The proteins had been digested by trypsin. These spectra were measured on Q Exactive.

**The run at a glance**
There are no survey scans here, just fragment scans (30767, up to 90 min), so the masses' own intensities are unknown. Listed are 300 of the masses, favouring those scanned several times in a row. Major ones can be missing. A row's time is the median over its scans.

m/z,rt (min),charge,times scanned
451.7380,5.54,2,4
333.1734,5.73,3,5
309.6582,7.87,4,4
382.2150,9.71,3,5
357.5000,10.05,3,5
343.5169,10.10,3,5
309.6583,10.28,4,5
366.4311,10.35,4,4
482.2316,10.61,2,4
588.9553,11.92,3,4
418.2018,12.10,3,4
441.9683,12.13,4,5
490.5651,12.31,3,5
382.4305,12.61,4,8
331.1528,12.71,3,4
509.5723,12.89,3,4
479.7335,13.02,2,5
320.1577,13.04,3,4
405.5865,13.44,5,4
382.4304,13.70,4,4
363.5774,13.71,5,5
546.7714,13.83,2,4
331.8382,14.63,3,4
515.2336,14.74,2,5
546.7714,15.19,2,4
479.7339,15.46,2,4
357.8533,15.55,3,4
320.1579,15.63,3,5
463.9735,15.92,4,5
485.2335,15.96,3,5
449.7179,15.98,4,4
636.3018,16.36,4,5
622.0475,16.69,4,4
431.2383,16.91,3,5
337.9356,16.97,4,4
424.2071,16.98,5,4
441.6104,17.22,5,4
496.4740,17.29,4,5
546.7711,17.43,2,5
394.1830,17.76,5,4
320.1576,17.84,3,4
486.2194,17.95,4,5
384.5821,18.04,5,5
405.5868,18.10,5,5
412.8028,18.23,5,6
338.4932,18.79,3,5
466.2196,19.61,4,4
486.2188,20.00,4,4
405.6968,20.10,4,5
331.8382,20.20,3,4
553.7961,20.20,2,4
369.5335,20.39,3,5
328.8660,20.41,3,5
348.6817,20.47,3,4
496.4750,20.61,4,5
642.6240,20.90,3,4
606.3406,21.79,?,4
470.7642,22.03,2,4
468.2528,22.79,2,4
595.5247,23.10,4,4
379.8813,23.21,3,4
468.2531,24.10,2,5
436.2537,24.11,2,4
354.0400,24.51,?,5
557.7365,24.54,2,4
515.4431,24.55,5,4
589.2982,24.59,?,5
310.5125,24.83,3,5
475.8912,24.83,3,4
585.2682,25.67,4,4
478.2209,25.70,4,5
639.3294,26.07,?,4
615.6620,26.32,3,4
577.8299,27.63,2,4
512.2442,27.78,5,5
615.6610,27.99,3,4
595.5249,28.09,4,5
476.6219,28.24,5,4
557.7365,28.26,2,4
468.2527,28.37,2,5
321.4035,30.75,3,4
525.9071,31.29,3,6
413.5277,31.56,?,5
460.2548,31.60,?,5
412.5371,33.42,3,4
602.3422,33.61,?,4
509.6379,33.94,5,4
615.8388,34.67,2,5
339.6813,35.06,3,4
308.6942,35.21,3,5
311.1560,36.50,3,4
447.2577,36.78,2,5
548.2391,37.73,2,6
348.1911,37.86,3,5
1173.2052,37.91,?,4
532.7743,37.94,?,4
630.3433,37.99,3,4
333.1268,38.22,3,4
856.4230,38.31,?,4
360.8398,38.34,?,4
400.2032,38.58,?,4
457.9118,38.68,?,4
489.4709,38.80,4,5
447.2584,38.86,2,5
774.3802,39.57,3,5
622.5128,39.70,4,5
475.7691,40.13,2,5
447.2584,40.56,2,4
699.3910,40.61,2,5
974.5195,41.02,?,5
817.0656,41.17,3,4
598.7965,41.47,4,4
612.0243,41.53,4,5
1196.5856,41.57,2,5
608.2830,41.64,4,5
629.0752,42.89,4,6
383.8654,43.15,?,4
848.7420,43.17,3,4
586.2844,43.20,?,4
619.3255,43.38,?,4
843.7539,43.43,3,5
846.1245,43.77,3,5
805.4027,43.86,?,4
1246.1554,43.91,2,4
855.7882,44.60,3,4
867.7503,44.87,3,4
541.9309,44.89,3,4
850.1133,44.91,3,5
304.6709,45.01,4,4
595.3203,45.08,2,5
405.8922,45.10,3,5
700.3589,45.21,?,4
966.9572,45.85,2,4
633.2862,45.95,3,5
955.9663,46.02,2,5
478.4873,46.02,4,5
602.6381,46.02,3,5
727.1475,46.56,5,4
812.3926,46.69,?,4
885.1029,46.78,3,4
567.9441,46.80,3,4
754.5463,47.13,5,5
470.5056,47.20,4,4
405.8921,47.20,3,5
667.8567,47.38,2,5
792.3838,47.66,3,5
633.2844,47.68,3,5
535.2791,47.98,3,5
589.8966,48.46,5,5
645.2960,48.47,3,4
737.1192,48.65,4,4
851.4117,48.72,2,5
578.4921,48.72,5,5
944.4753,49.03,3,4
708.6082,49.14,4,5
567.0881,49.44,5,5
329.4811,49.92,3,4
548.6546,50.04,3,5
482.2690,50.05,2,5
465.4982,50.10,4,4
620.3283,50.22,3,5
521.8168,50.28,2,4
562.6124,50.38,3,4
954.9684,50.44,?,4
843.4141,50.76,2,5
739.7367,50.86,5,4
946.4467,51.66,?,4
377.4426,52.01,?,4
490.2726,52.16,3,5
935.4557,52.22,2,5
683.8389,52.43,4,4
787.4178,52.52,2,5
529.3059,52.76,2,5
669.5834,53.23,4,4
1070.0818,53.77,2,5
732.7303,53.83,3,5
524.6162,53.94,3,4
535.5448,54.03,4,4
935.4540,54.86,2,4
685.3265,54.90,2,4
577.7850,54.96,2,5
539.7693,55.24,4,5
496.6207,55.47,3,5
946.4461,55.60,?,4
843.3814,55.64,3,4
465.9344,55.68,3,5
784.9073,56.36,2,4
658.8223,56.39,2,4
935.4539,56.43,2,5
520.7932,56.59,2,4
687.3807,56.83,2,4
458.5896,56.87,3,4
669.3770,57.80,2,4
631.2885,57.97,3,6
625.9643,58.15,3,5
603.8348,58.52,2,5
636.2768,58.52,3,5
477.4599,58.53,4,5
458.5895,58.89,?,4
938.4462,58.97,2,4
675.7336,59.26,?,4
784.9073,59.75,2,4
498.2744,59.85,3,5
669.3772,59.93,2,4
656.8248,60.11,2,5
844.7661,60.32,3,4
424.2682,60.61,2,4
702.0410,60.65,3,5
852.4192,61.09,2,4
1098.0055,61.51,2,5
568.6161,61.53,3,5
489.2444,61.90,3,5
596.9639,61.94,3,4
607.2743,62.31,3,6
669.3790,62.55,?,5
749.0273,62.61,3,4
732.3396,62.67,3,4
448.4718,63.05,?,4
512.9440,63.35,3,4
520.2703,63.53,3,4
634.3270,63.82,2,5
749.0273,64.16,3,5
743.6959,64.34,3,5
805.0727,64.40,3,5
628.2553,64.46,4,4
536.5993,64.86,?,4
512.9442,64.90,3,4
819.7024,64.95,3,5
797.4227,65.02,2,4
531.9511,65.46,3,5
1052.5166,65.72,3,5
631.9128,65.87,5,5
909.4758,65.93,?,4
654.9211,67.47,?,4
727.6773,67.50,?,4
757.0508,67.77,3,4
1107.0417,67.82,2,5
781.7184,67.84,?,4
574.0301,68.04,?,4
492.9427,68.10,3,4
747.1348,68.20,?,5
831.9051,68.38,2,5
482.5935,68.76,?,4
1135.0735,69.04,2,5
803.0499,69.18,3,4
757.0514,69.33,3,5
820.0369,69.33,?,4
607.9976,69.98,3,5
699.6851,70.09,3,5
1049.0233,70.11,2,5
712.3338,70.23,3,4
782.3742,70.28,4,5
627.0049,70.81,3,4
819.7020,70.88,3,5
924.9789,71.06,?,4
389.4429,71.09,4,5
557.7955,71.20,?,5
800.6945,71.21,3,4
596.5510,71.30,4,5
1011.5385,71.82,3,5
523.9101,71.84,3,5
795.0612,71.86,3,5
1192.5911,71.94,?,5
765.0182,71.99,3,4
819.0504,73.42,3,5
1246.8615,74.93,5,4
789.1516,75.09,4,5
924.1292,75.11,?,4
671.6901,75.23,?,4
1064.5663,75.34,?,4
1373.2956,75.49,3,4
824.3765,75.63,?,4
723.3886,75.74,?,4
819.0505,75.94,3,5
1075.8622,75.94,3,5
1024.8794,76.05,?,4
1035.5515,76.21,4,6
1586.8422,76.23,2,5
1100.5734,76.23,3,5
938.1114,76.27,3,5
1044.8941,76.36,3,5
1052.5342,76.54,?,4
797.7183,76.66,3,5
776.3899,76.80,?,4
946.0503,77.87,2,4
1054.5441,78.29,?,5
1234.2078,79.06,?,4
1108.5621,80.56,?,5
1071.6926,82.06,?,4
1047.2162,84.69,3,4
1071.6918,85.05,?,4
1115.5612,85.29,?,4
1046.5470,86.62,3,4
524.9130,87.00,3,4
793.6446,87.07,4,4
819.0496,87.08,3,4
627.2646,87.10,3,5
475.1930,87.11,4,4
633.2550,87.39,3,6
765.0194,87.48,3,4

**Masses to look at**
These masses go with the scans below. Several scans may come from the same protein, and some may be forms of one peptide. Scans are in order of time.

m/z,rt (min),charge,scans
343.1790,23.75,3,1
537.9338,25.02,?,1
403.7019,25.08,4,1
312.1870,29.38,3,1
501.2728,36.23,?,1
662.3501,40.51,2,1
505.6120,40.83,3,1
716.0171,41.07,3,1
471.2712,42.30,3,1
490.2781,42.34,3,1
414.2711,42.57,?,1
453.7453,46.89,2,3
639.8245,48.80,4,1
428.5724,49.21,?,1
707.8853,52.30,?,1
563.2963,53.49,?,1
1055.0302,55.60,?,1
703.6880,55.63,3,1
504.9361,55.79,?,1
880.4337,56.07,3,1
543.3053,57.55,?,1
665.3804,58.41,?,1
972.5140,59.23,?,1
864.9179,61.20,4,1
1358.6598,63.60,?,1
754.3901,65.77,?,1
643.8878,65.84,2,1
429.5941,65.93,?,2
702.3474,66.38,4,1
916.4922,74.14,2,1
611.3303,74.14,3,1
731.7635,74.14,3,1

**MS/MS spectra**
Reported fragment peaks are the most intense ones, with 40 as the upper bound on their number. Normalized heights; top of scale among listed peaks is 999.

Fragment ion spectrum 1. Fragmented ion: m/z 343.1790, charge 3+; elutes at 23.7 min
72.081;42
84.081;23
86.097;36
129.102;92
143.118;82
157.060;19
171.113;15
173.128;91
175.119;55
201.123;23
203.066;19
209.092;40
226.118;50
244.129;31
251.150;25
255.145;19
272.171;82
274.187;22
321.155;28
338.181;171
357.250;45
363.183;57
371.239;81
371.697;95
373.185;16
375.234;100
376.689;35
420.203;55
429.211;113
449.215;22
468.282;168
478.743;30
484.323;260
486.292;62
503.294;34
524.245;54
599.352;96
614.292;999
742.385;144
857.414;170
Matched peaks: {"y1+": 175.119, "y2+": 338.181, "y4+": 614.292, "y5+": 742.385, "y5++": 371.697, "y6+": 857.414, "y6++": 429.211, "y7++": 478.743, "b2+": 171.113, "y2-NH3+": 321.155, "y3-H2O+": 449.215, "y5-NH3++": 363.183, "y6-H2O++": 420.203, "a2+": 143.118, "int(DK)": 244.129, "Imm-V": 72.081, "Imm-K-NH3": 84.081}
Interpretation: AVDKFEYR - 99%

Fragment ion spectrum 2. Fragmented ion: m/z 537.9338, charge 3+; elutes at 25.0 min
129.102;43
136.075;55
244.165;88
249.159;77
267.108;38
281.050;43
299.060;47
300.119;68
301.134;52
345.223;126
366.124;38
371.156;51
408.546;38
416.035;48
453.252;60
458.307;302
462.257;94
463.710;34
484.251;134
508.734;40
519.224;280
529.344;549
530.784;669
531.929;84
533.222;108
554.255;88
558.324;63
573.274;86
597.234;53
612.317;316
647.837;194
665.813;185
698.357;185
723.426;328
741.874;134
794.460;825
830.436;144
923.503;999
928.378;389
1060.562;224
Matched peaks: {"y3+": 345.223, "y4+": 458.307, "y5+": 529.344, "y7+": 723.426, "y8+": 794.460, "y9+": 923.503, "y9++": 462.257, "y10+": 1060.562, "y10++": 530.784, "y11++": 612.317, "y12++": 647.837, "y13++": 698.357, "y14++": 741.874, "y9-H2O++": 453.252, "b3-H2O+": 300.119, "b4-H2O+": 371.156, "b9-H2O+": 928.378, "b10-H2O++": 533.222, "precursor-H2O+++": 531.929, "int(HE)": 267.108, "Imm-Y": 136.075}
Interpretation: ESTAYHEAGHAIIGR - 99%

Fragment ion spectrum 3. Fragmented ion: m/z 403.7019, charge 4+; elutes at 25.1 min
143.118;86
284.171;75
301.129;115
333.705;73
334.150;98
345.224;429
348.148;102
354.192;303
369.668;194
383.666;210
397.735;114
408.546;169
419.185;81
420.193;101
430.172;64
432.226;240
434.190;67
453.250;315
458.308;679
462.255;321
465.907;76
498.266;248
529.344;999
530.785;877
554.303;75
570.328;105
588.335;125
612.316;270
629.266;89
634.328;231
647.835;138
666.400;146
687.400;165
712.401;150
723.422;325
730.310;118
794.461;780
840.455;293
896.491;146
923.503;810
Same neutral mass as scan 2, at another charge and at about the same time. Recurring here: that scan's y5+, y7+, y8+, y9+, y9++, y10++, y11++ and y12++.
Matched peaks: {"y3+": 345.224, "y4+": 458.308, "y5+": 529.344, "y6+": 666.400, "y6++": 333.705, "y7+": 723.422, "y8+": 794.461, "y8++": 397.735, "y9+": 923.503, "y9++": 462.255, "y10++": 530.785, "y10+++": 354.192, "y11++": 612.316, "y11+++": 408.546, "y12++": 647.835, "y12+++": 432.226, "y13+++": 465.907, "y9-H2O++": 453.250, "int(YH)": 301.129, "int(YHE)": 430.172}
Interpretation: ESTAYHEAGHAIIGR - 99%

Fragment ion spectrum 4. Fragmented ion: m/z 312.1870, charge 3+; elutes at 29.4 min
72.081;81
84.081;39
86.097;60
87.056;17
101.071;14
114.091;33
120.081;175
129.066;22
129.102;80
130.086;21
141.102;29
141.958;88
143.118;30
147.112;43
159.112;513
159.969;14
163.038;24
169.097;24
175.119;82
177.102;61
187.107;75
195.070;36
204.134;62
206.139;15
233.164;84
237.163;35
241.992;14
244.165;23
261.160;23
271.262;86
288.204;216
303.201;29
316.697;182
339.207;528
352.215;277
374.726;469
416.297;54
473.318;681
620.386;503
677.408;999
Matched peaks: {"y1+": 175.119, "y2+": 288.204, "y3+": 473.318, "y3++": 237.163, "y4+": 620.386, "y5+": 677.408, "y5++": 339.207, "y6++": 374.726, "b2+": 187.107, "b2-H2O+": 169.097, "a2+": 159.112, "int(AG-CO)": 101.071, "int(AG)": 129.066, "Imm-V": 72.081, "Imm-L/I": 86.097, "Imm-F": 120.081}
Interpretation: SVAGFK[Carbamidomethyl]IR - 90%

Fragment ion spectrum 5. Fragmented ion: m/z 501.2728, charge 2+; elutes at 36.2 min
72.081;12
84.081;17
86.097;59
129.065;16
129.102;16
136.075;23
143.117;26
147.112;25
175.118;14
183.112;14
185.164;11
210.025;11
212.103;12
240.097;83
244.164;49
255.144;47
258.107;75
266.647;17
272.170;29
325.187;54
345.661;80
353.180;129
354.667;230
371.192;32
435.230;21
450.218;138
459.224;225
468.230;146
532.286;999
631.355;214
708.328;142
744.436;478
Matched peaks: {"y1+": 175.118, "y2+": 272.170, "y3+": 435.230, "y4+": 532.286, "y4++": 266.647, "y5+": 631.355, "y6+": 744.436, "b2+": 258.107, "b3+": 371.192, "y2-NH3+": 255.144, "b2-H2O+": 240.097, "b3-H2O+": 353.180, "Imm-V": 72.081, "Imm-L/I": 86.097, "Imm-Y": 136.075}
Interpretation: EQLVPYPR - 99%

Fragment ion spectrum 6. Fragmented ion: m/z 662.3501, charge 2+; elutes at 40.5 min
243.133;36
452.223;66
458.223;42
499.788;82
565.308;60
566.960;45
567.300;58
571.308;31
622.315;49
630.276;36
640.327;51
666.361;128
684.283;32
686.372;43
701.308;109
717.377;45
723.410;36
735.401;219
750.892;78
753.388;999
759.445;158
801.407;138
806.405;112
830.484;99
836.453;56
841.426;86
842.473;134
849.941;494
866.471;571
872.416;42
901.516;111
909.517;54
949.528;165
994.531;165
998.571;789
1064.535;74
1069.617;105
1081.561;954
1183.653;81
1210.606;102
Matched peaks: {"y4+": 452.223, "y5+": 565.308, "y6+": 666.361, "y7+": 753.388, "y8+": 866.471, "y9+": 994.531, "y10+": 1081.561, "y11+": 1210.606, "b2+": 243.133, "b4+": 458.223, "b5+": 571.308, "y10-NH3+": 1064.535, "b6-H2O+": 640.327}
Interpretation: LESQISTLYGGR - 99%

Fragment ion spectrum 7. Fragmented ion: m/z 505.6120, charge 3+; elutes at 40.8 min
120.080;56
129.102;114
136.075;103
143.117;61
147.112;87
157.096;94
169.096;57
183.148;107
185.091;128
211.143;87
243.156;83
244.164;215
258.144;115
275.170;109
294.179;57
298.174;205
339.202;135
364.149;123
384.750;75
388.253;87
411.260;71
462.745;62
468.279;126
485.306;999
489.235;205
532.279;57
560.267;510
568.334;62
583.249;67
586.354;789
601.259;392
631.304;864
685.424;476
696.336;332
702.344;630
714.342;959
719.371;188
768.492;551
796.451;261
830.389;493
Matched peaks: {"y1+": 147.112, "y2+": 275.170, "y3+": 388.253, "y4+": 485.306, "y4++": 243.156, "y5+": 586.354, "y6+": 685.424, "b2+": 169.096, "b5+": 560.267, "b6+": 631.304, "b7+": 702.344, "y1-H2O+": 129.102, "y2-NH3+": 258.144, "y4-NH3+": 468.279, "y7-NH3+": 796.451, "int(PL-CO)": 183.148, "int(PL)": 211.143, "int(VTP)": 298.174, "int(PLQ)": 339.202, "int(YEA)": 364.149, "int(VTPL)": 411.260, "int(PVYE)": 489.235, "Imm-Y": 136.075}
Interpretation: APVYEAAQVTPLQK - 99%

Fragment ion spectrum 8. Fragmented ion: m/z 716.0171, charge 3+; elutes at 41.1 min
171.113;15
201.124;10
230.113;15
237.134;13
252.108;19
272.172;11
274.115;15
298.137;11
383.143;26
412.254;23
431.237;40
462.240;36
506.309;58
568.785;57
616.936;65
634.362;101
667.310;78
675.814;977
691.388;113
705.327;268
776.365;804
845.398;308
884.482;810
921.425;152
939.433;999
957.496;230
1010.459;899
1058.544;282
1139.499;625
Matched peaks: {"y3+": 462.240, "y5+": 705.327, "y6+": 776.365, "y7+": 939.433, "y8+": 1010.459, "y9+": 1139.499, "b2+": 237.134, "b5+": 506.309, "b6+": 634.362, "b7+": 691.388, "b11++": 568.785, "y7-H2O+": 921.425, "y11-H2O++": 675.814, "b9-H2O++": 431.237, "int(TQ)": 230.113}
Interpretation: HVGVLQGSTQEAYANETWR - 99%

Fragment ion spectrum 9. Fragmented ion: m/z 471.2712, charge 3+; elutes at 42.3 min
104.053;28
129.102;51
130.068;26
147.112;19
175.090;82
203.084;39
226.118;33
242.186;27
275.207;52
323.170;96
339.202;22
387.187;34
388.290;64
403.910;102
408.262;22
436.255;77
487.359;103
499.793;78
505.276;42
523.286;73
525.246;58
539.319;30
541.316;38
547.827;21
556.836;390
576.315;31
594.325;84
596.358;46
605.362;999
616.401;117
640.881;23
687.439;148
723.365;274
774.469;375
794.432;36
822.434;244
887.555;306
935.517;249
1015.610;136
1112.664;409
Matched peaks: {"y1+": 147.112, "y2+": 275.207, "y3+": 388.290, "y4+": 487.359, "y5+": 616.401, "y6+": 687.439, "y7+": 774.469, "y8+": 887.555, "y9+": 1015.610, "y10+": 1112.664, "y10++": 556.836, "y11++": 605.362, "y11+++": 403.910, "y12++": 640.881, "b2+": 203.084, "b5+": 525.246, "y1-H2O+": 129.102, "y9-NH3++": 499.793, "y10-H2O++": 547.827, "y11-H2O++": 596.358, "a2+": 175.090, "int(PQ)": 226.118, "int(LK)": 242.186, "int(PPQ)": 323.170, "int(PQI)": 339.202, "int(SAEV)": 387.187, "int(PPQI)": 436.255, "int(PPQIS)": 523.286, "int(PPQISA)": 594.325, "Imm-M": 104.053}
Interpretation: MAPPQISAEVLKK - 99%

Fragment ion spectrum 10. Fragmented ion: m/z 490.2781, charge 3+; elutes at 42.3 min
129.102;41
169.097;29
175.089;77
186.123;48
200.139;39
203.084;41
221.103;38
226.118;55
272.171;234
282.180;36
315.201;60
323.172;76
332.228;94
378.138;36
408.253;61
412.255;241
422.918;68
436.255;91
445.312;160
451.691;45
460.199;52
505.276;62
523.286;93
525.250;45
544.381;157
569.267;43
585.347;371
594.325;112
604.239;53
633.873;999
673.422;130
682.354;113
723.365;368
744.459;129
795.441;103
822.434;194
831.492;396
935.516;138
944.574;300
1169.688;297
Against scan 9, this peptide measures about 57.02 Da heavier. Shared peaks include scan 9's b2+ and b5+. Moved by the same mass: scan 9's y2+ to 332.228, y3+ to 445.312, y4+ to 544.381, y5+ to 673.422, y6+ to 744.459.
Matched peaks: {"y2+": 332.228, "y3+": 445.312, "y4+": 544.381, "y5+": 673.422, "y6+": 744.459, "y7+": 831.492, "y8+": 944.574, "y10+": 1169.688, "y10++": 585.347, "y11++": 633.873, "y11+++": 422.918, "b2+": 203.084, "b5+": 525.250, "y1-H2O+": 129.102, "y2-NH3+": 315.201, "a2+": 175.089, "int(AP)": 169.097, "int(PQ)": 226.118, "int(PPQ)": 323.172, "int(PPQI)": 436.255, "int(PPQIS)": 523.286, "int(PPQISA)": 594.325}
Interpretation: MAPPQISAEVLK[Carbamidomethyl]K - 65%; else MAPPQISAEVLKK[Carbamidomethyl] - 5%
The fragments leave the site open.

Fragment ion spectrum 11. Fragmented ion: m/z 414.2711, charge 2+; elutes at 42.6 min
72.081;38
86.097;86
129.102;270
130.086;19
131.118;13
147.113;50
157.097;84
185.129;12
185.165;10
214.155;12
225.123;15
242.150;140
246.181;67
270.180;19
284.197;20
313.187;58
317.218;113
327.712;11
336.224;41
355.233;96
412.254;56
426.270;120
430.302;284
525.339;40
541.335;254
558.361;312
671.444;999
Matched peaks: {"y1+": 147.113, "y2+": 246.181, "y3+": 317.218, "y4+": 430.302, "y5+": 558.361, "y6+": 671.444, "y6++": 336.224, "b2+": 157.097, "b3+": 270.180, "y1-NH3+": 130.086, "y5-NH3+": 541.335, "y6-NH3++": 327.712, "a2+": 129.102, "int(LA)": 185.129, "int(LQ-CO)": 214.155, "int(LQ)": 242.150, "int(LAV)": 284.197, "int(QLA)": 313.187, "int(LQL)": 355.233, "int(QLAV)": 412.254, "int(LQLA)": 426.270, "Imm-V": 72.081, "Imm-L/I": 86.097}
Interpretation: GVLQLAVK - 99%

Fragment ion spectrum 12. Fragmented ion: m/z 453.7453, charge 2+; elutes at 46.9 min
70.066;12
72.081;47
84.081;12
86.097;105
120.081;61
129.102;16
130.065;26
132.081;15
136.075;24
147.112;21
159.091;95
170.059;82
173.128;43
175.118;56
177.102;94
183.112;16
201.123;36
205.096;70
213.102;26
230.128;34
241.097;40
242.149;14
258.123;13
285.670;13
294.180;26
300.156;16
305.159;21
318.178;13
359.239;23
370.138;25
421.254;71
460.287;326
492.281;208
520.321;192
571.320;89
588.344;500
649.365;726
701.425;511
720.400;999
Matched peaks: {"y1+": 175.118, "y3+": 421.254, "y4+": 520.321, "y5+": 649.365, "y6+": 720.400, "b2+": 258.123, "y2-NH3+": 305.159, "a2+": 230.128, "int(AEV)": 300.156, "Imm-V": 72.081, "Imm-F": 120.081, "Imm-W": 159.091}
Interpretation: WAEVVFR - 99%

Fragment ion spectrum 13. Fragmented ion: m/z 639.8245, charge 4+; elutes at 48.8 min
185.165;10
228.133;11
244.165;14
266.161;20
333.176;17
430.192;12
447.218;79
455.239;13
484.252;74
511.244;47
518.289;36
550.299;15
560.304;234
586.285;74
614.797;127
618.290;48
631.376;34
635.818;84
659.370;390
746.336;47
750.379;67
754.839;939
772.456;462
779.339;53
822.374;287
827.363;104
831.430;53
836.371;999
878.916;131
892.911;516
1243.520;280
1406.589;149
Matched peaks: {"y3+": 333.176, "y4+": 447.218, "y5+": 560.304, "y6+": 659.370, "y7+": 772.456, "b2+": 266.161, "b8++": 511.244, "b10++": 618.290, "b13++": 754.839, "b14++": 836.371, "b15++": 892.911, "y4-NH3+": 430.192, "b14-H2O++": 827.363, "int(LN)": 228.133}
Interpretation: HKAEYTPH[Carbamidomethyl]VDTGDYIIVLNADK - 25%; else HKAE[Carbamidomethyl]YTPHVDTGDYIIVLNADK - 5%
The fragments leave the site open.

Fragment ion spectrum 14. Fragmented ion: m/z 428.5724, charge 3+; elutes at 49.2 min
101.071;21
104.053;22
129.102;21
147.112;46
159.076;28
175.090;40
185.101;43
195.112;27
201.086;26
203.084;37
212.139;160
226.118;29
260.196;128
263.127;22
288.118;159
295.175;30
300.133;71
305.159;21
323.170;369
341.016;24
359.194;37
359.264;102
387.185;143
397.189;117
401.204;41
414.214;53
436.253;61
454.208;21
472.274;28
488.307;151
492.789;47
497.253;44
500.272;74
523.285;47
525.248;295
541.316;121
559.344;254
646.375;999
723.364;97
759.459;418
Against scan 9, this peptide measures about 128.10 Da lighter. The peaks in common include scan 9's b2+, b5+ and y1+. Shifted by that mass: scan 9's y3+ to 260.196 (y2+ here), y4+ to 359.264 (y3+ here), y5+ to 488.307 (y4+ here), y6+ to 559.344 (y5+ here), y7+ to 646.375 (y6+ here).
Matched peaks: {"y1+": 147.112, "y2+": 260.196, "y3+": 359.264, "y4+": 488.307, "y5+": 559.344, "y6+": 646.375, "y7+": 759.459, "y9++": 492.789, "y10++": 541.316, "b2+": 203.084, "b3+": 300.133, "b4+": 397.189, "b5+": 525.248, "y1-H2O+": 129.102, "a2+": 175.090, "a5+": 497.253, "int(SA)": 159.076, "int(PP)": 195.112, "int(AE)": 201.086, "int(PQ)": 226.118, "int(SAE)": 288.118, "int(PPQ)": 323.170, "int(SAEV)": 387.185, "int(ISAE)": 401.204, "int(PPQI)": 436.253, "int(PPQIS)": 523.285, "Imm-Q": 101.071, "Imm-M": 104.053}
Interpretation: MAPPQISAEVLK - 99%

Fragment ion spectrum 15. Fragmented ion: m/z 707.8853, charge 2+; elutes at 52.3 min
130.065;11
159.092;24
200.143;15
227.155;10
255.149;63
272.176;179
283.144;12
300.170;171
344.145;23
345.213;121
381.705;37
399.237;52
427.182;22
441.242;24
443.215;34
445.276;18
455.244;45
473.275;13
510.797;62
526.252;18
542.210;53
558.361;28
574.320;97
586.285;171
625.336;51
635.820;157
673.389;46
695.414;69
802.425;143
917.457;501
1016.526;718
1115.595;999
Matched peaks: {"y3+": 345.213, "y4+": 473.275, "y5+": 574.320, "y6+": 673.389, "y7+": 802.425, "y8+": 917.457, "y9+": 1016.526, "y10+": 1115.595, "b2+": 300.170, "b3+": 399.237, "a2+": 272.176, "int(VDE)": 344.145, "int(VVDE)": 443.215, "Imm-W": 159.092}
Interpretation: WLVVDEVTQPTK - 99%

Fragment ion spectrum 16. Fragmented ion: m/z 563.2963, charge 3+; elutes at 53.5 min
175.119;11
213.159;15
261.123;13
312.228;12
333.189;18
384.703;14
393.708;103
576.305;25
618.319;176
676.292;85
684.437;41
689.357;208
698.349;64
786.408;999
Matched peaks: {"y1+": 175.119, "y5+": 618.319, "y6+": 689.357, "y7+": 786.408, "y7++": 393.708, "b7+": 676.292, "y7-H2O++": 384.703}
Interpretation: AAAFEGELIPASQIDR - 90%

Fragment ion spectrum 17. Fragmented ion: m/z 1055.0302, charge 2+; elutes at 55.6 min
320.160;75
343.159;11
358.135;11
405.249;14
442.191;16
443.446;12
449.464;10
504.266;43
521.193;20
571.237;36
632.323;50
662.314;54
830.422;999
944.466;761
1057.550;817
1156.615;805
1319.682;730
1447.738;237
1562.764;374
Matched peaks: {"y4+": 504.266, "y5+": 632.323, "y7+": 830.422, "y8+": 944.466, "y9+": 1057.550, "y10+": 1156.615, "y11+": 1319.682, "y12+": 1447.738, "y13+": 1562.764, "b3+": 320.160, "b6+": 662.314, "int(IND)": 343.159, "int(NDQ)": 358.135, "int(PTQD)": 442.191, "int(PTQDE)": 571.237}
Interpretation: VGYINDQYVLNPTQDELK - 99%

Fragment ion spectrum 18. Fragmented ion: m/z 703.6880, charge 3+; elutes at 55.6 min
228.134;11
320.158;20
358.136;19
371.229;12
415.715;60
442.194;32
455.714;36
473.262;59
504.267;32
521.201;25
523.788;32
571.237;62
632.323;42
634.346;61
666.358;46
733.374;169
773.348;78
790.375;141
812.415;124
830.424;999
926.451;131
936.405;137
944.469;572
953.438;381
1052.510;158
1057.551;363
The same neutral mass as scan 17, at another charge and at about the same time. The peaks in common include scan 17's b3+, y4+, y5+, y7+, y8+ and y9+.
Matched peaks: {"y4+": 504.267, "y5+": 632.323, "y6+": 733.374, "y7+": 830.424, "y7++": 415.715, "y8+": 944.469, "y9+": 1057.551, "b3+": 320.158, "b7+": 790.375, "b8+": 953.438, "b9+": 1052.510, "y3-H2O+": 371.229, "y7-H2O+": 812.415, "y8-H2O+": 926.451, "b7-NH3+": 773.348, "b8-NH3+": 936.405, "int(IN)": 228.134, "int(NDQ)": 358.136, "int(PTQD)": 442.194, "int(NDQY)": 521.201, "int(PTQDE)": 571.237}
Interpretation: VGYINDQYVLNPTQDELK - 99%

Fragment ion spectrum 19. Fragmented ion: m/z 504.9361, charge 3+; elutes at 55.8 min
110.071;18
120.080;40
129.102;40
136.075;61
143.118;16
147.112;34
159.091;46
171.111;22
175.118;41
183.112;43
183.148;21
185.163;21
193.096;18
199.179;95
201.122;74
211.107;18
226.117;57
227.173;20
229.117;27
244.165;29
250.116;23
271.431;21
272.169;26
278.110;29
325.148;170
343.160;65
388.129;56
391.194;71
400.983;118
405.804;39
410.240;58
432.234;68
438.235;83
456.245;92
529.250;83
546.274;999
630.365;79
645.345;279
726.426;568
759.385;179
Matched peaks: {"y1+": 175.118, "y3+": 432.234, "y4+": 546.274, "y5+": 645.345, "y6+": 759.385, "b2+": 229.117, "b3+": 343.160, "b4+": 456.245, "y4-NH3+": 529.250, "b2-H2O+": 211.107, "b3-H2O+": 325.148, "b4-H2O+": 438.235, "a2+": 201.122, "int(LG-CO)": 143.118, "int(LG)": 171.111, "int(LL-CO)": 199.179, "int(LL)": 227.173, "Imm-W": 159.091}
Interpretation: EVNLLGQNVNAWR - 99%

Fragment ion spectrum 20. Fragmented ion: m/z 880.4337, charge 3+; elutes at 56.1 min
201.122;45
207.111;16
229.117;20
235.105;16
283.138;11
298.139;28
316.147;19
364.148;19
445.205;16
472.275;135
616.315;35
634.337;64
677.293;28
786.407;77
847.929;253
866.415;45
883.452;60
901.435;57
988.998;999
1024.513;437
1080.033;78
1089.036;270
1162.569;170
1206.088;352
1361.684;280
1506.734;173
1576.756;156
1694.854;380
Matched peaks: {"y4+": 472.275, "y6+": 786.407, "y7+": 901.435, "y10+": 1361.684, "y13+": 1694.854, "y13++": 847.929, "y14++": 883.452, "y16++": 988.998, "y17++": 1024.513, "y18++": 1089.036, "y19++": 1162.569, "y20++": 1206.088, "b2+": 229.117, "b3+": 316.147, "y18-H2O++": 1080.033, "b3-H2O+": 298.139, "b4-H2O+": 445.205, "a2+": 201.122, "int(SF-CO)": 207.111, "int(SF)": 235.105, "int(APN)": 283.138, "int(SFE)": 364.148, "int(PNAPHV)": 616.315}
Interpretation: DISFEAPNAPHVFQK[Carbamidomethyl]DWQPEVK - 70%

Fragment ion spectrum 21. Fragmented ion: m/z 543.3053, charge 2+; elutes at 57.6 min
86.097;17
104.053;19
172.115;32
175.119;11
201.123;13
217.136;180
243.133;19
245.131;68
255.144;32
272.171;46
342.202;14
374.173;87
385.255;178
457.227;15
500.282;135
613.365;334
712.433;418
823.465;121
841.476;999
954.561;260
Matched peaks: {"y1+": 175.119, "y2+": 272.171, "y3+": 385.255, "y4+": 500.282, "y5+": 613.365, "y6+": 712.433, "y7+": 841.476, "y8+": 954.561, "b2+": 245.131, "b3+": 374.173, "y2-NH3+": 255.144, "y7-H2O+": 823.465, "a2+": 217.136, "int(LE)": 243.133, "int(LEV)": 342.202, "int(EVLD)": 457.227, "Imm-L/I": 86.097, "Imm-M": 104.053}
Interpretation: MLEVLDIPR - 99%

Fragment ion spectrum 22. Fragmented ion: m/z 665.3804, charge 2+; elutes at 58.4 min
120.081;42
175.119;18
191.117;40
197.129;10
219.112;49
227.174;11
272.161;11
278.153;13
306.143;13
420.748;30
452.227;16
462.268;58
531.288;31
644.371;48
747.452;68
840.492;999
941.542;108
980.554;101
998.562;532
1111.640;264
Matched peaks: {"y1+": 175.119, "y4+": 531.288, "y5+": 644.371, "y7+": 840.492, "y7++": 420.748, "y8+": 941.542, "y9+": 998.562, "y10+": 1111.640, "b2+": 219.112, "y8-H2O++": 462.268, "y9-H2O+": 980.554, "a2+": 191.117, "int(PV)": 197.129, "int(IL)": 227.174, "int(LGT)": 272.161, "Imm-F": 120.081}
Interpretation: AFLGTPVILQDR - 99%

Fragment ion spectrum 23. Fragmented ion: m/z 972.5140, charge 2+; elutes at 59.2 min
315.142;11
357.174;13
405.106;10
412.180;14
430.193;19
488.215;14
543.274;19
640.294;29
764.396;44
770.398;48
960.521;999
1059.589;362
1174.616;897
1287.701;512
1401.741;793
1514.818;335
Matched peaks: {"y6+": 764.396, "y8+": 960.521, "y9+": 1059.589, "y10+": 1174.616, "y11+": 1287.701, "y12+": 1401.741, "y13+": 1514.818, "b5+": 430.193, "b6+": 543.274, "b8+": 770.398, "b5-H2O+": 412.180, "b7-NH3+": 640.294}
Interpretation: AAESALNIDVPVNAQYIR - 90%

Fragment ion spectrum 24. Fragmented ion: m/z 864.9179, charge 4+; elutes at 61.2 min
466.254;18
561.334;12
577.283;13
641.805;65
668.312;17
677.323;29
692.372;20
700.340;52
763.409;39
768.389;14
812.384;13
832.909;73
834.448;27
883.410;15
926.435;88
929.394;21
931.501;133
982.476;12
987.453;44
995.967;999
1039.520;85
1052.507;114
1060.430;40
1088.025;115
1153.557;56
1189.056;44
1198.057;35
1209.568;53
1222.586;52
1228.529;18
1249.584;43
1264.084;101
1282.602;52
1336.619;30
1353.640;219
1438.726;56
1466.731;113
Matched peaks: {"y5+": 561.334, "y6+": 692.372, "y7+": 763.409, "y8+": 834.448, "y9+": 931.501, "y9++": 466.254, "y14++": 768.389, "y15++": 832.909, "y18++": 995.967, "y19++": 1052.507, "y20++": 1088.025, "y22++": 1209.568, "b5+": 700.340, "b7+": 926.435, "b8+": 1039.520, "b9+": 1153.557, "b9++": 577.283, "b10+": 1282.602, "b10++": 641.805, "b11+": 1353.640, "b11++": 677.323, "b12+": 1466.731, "b20++": 1198.057, "y18-NH3++": 987.453, "b11-NH3+": 1336.619, "b11-H2O++": 668.312, "b20-H2O++": 1189.056, "a12+": 1438.726}
Interpretation: LDRWEPELNEAIPNDERDTTMPAAMATTLR - 99%

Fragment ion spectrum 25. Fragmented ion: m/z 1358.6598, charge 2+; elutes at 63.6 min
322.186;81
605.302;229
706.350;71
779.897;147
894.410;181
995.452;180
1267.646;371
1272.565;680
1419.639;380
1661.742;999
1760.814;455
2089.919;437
Matched peaks: {"y2+": 322.186, "y5+": 605.302, "y6+": 706.350, "y8+": 894.410, "y9+": 995.452, "y12+": 1272.565, "y13+": 1419.639, "y15+": 1661.742, "y16+": 1760.814, "y19+": 2089.919}
Interpretation: VLIEATSNQVNQFGGYTGMTPADFR - 90%

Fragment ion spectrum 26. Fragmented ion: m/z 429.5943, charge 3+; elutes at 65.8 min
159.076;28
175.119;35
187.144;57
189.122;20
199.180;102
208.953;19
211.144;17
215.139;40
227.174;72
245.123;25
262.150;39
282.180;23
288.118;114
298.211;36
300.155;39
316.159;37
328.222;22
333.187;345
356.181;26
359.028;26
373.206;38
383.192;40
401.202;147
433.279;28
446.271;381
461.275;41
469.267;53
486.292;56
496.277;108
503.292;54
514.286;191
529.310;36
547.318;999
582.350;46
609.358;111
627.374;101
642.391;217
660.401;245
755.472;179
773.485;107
Matched peaks: {"y1+": 175.119, "y2+": 262.150, "y3+": 333.187, "y4+": 446.271, "y5+": 547.318, "y6+": 660.401, "y7+": 773.485, "b2+": 227.174, "b3+": 328.222, "b5+": 514.286, "b6+": 627.374, "y2-NH3+": 245.123, "y3-NH3+": 316.159, "y5-H2O+": 529.310, "y6-H2O+": 642.391, "y7-H2O+": 755.472, "b5-H2O+": 496.277, "b6-H2O+": 609.358, "a2+": 199.180, "a5+": 486.292, "int(TG)": 159.076, "int(LT-CO)": 187.144, "int(LT)": 215.139, "int(TGE)": 288.118, "int(GEL)": 300.155, "int(TLAS)": 373.206, "int(LTGE)": 401.202}
Interpretation: LLTGELLTLASR - 99%

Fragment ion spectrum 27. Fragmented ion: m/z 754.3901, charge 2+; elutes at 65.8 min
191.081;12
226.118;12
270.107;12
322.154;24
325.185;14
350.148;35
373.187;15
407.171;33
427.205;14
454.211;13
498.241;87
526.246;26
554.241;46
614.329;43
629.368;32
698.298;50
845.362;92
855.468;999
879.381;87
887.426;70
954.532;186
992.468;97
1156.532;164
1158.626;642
Matched peaks: {"y6+": 629.368, "y8+": 855.468, "y9+": 954.532, "y11+": 1158.626, "b2+": 350.148, "b3+": 407.171, "b4+": 554.241, "a2+": 322.154, "a4+": 526.246}
Interpretation: YWGFVPEANLVGR - 90%

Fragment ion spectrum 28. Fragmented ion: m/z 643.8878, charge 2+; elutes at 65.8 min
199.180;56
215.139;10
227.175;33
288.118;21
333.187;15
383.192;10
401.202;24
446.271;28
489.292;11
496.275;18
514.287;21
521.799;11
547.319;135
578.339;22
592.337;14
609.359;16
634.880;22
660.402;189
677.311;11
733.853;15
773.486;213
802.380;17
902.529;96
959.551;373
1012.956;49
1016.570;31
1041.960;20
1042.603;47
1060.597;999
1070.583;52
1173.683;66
The same neutral mass as scan 26, at another charge and at about the same time. Recurring here: scan 26's b2+, b5+, y3+, y4+, y5+, y6+ and y7+.
Matched peaks: {"y3+": 333.187, "y4+": 446.271, "y5+": 547.319, "y6+": 660.402, "y7+": 773.486, "y8+": 902.529, "y9+": 959.551, "y10+": 1060.597, "y11+": 1173.683, "b2+": 227.175, "b5+": 514.287, "y10-H2O++": 521.799, "y11-H2O++": 578.339, "b5-H2O+": 496.275, "b6-H2O+": 609.359, "a2+": 199.180, "precursor-H2O++": 634.880, "int(LT)": 215.139, "int(TGE)": 288.118, "int(LTGE)": 401.202}
Interpretation: LLTGELLTLASR - 99%

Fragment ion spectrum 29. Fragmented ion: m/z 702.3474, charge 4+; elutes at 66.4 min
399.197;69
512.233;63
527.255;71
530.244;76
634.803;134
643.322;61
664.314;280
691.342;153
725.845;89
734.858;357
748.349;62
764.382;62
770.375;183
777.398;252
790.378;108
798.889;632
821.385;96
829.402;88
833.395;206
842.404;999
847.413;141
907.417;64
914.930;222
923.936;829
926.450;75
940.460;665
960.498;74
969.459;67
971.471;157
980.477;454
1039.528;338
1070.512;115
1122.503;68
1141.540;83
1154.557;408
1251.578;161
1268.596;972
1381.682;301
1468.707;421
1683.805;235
Matched peaks: {"y3+": 399.197, "y4+": 527.255, "y5+": 664.314, "y6+": 777.398, "y7+": 940.460, "y8+": 1039.528, "y9+": 1154.557, "y10+": 1268.596, "y10++": 634.803, "y11+": 1381.682, "y11++": 691.342, "y12+": 1468.707, "y12++": 734.858, "y13++": 770.375, "y14++": 798.889, "y15+": 1683.805, "y15++": 842.404, "y16++": 923.936, "y17++": 980.477, "b7+": 748.349, "b8+": 847.413, "b9+": 960.498, "y10-NH3+": 1251.578, "y14-NH3++": 790.378, "y15-H2O++": 833.395, "y16-H2O++": 914.930, "y17-H2O++": 971.471, "b8-H2O+": 829.402}
Interpretation: GFIIDDSVLYSGASLNDVYLHQHDK - 99%

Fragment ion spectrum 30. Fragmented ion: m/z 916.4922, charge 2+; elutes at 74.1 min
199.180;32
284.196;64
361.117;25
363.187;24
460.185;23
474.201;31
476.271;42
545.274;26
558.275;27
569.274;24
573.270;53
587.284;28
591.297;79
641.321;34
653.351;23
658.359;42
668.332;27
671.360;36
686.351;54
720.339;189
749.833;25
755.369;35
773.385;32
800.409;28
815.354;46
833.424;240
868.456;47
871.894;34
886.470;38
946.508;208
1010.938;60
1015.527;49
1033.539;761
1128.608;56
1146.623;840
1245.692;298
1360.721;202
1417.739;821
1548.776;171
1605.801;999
Matched peaks: {"y3+": 363.187, "y4+": 476.271, "y5+": 591.297, "y6+": 720.339, "y7+": 833.424, "y8+": 946.508, "y9+": 1033.539, "y10+": 1146.623, "y11+": 1245.692, "y12+": 1360.721, "y13+": 1417.739, "y14+": 1548.776, "y15+": 1605.801, "b3+": 284.196, "b6+": 587.284, "b7+": 686.351, "b9+": 886.470, "y9-H2O+": 1015.527, "y10-H2O+": 1128.608, "b6-H2O+": 569.274, "b9-H2O+": 868.456, "a2+": 199.180, "a7+": 658.359, "int(GMGD)": 361.117}
Interpretation: ILGMGDVLSLIEDIESK - 99%

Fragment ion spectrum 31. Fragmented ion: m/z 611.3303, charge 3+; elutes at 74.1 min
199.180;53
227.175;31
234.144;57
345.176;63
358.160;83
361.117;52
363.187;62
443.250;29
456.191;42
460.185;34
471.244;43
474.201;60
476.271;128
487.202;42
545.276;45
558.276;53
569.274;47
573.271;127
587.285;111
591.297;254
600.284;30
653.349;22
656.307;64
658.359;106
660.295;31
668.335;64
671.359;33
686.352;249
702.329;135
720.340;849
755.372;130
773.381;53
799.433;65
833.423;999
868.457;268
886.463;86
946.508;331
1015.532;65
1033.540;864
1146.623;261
The same neutral mass as scan 30, at another charge and at about the same time. Recurring here: scan 30's y3+, y4+, y5+, y6+, y7+, y8+, y9+ and y10+.
Matched peaks: {"y2+": 234.144, "y3+": 363.187, "y4+": 476.271, "y5+": 591.297, "y6+": 720.340, "y7+": 833.423, "y8+": 946.508, "y9+": 1033.540, "y10+": 1146.623, "b2+": 227.175, "b6+": 587.285, "b7+": 686.352, "b8+": 799.433, "b9+": 886.463, "y3-H2O+": 345.176, "y6-H2O+": 702.329, "y9-H2O+": 1015.532, "b6-H2O+": 569.274, "b9-H2O+": 868.457, "a2+": 199.180, "a7+": 658.359, "int(IED)": 358.160, "int(GMGD)": 361.117, "int(SLIE)": 443.250, "int(LIED)": 471.244, "int(EDIE)": 487.202}
Interpretation: ILGMGDVLSLIEDIESK - 99%

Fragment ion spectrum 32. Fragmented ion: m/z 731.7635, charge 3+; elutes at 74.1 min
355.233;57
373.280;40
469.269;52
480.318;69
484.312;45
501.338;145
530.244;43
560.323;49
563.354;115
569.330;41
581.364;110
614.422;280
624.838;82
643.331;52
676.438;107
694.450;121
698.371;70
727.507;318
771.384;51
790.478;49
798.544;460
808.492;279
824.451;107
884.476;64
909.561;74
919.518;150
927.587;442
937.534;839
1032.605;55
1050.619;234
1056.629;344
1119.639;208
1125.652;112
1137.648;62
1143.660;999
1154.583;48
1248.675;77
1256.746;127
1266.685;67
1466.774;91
Matched peaks: {"y3+": 373.280, "y4+": 501.338, "y5+": 614.422, "y6+": 727.507, "y7+": 798.544, "y8+": 927.587, "y9+": 1056.629, "y10+": 1143.660, "y11+": 1256.746, "b5+": 480.318, "b6+": 581.364, "b7+": 694.450, "b8+": 808.492, "b9+": 937.534, "b10+": 1050.619, "b11+": 1137.648, "b12+": 1266.685, "b14+": 1466.774, "y4-NH3+": 484.312, "y10-H2O+": 1125.652, "b6-H2O+": 563.354, "b7-H2O+": 676.438, "b8-H2O+": 790.478, "b9-H2O+": 919.518, "b10-H2O+": 1032.605, "b11-H2O+": 1119.639, "b12-H2O+": 1248.675, "int(LIQ)": 355.233}
Interpretation: LPVVATLNELSEEALIQILK - 99%

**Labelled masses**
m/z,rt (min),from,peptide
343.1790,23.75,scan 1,AVDKFEYR
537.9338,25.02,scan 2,ESTAYHEAGHAIIGR
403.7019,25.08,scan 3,ESTAYHEAGHAIIGR
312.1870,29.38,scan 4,SVAGFK[Carbamidomethyl]IR
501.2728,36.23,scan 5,EQLVPYPR
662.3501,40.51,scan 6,LESQISTLYGGR
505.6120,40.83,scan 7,APVYEAAQVTPLQK
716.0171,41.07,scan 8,HVGVLQGSTQEAYANETWR
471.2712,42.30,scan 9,MAPPQISAEVLKK
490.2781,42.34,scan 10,MAPPQISAEVLK[Carbamidomethyl]K (uncertain)
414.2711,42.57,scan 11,GVLQLAVK
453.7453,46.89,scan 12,WAEVVFR
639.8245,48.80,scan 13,HKAEYTPH[Carbamidomethyl]VDTGDYIIVLNADK (only a guess)
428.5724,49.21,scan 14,MAPPQISAEVLK
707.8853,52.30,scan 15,WLVVDEVTQPTK
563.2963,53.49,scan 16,AAAFEGELIPASQIDR
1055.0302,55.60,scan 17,VGYINDQYVLNPTQDELK
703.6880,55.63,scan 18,VGYINDQYVLNPTQDELK
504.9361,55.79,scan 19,EVNLLGQNVNAWR
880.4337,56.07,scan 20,DISFEAPNAPHVFQK[Carbamidomethyl]DWQPEVK (uncertain)
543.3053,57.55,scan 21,MLEVLDIPR
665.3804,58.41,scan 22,AFLGTPVILQDR
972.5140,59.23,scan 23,AAESALNIDVPVNAQYIR
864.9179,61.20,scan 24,LDRWEPELNEAIPNDERDTTMPAAMATTLR
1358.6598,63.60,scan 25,VLIEATSNQVNQFGGYTGMTPADFR
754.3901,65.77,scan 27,YWGFVPEANLVGR
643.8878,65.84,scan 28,LLTGELLTLASR
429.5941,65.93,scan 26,LLTGELLTLASR
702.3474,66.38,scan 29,GFIIDDSVLYSGASLNDVYLHQHDK
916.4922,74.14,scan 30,ILGMGDVLSLIEDIESK
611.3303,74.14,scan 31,ILGMGDVLSLIEDIESK
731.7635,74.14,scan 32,LPVVATLNELSEEALIQILK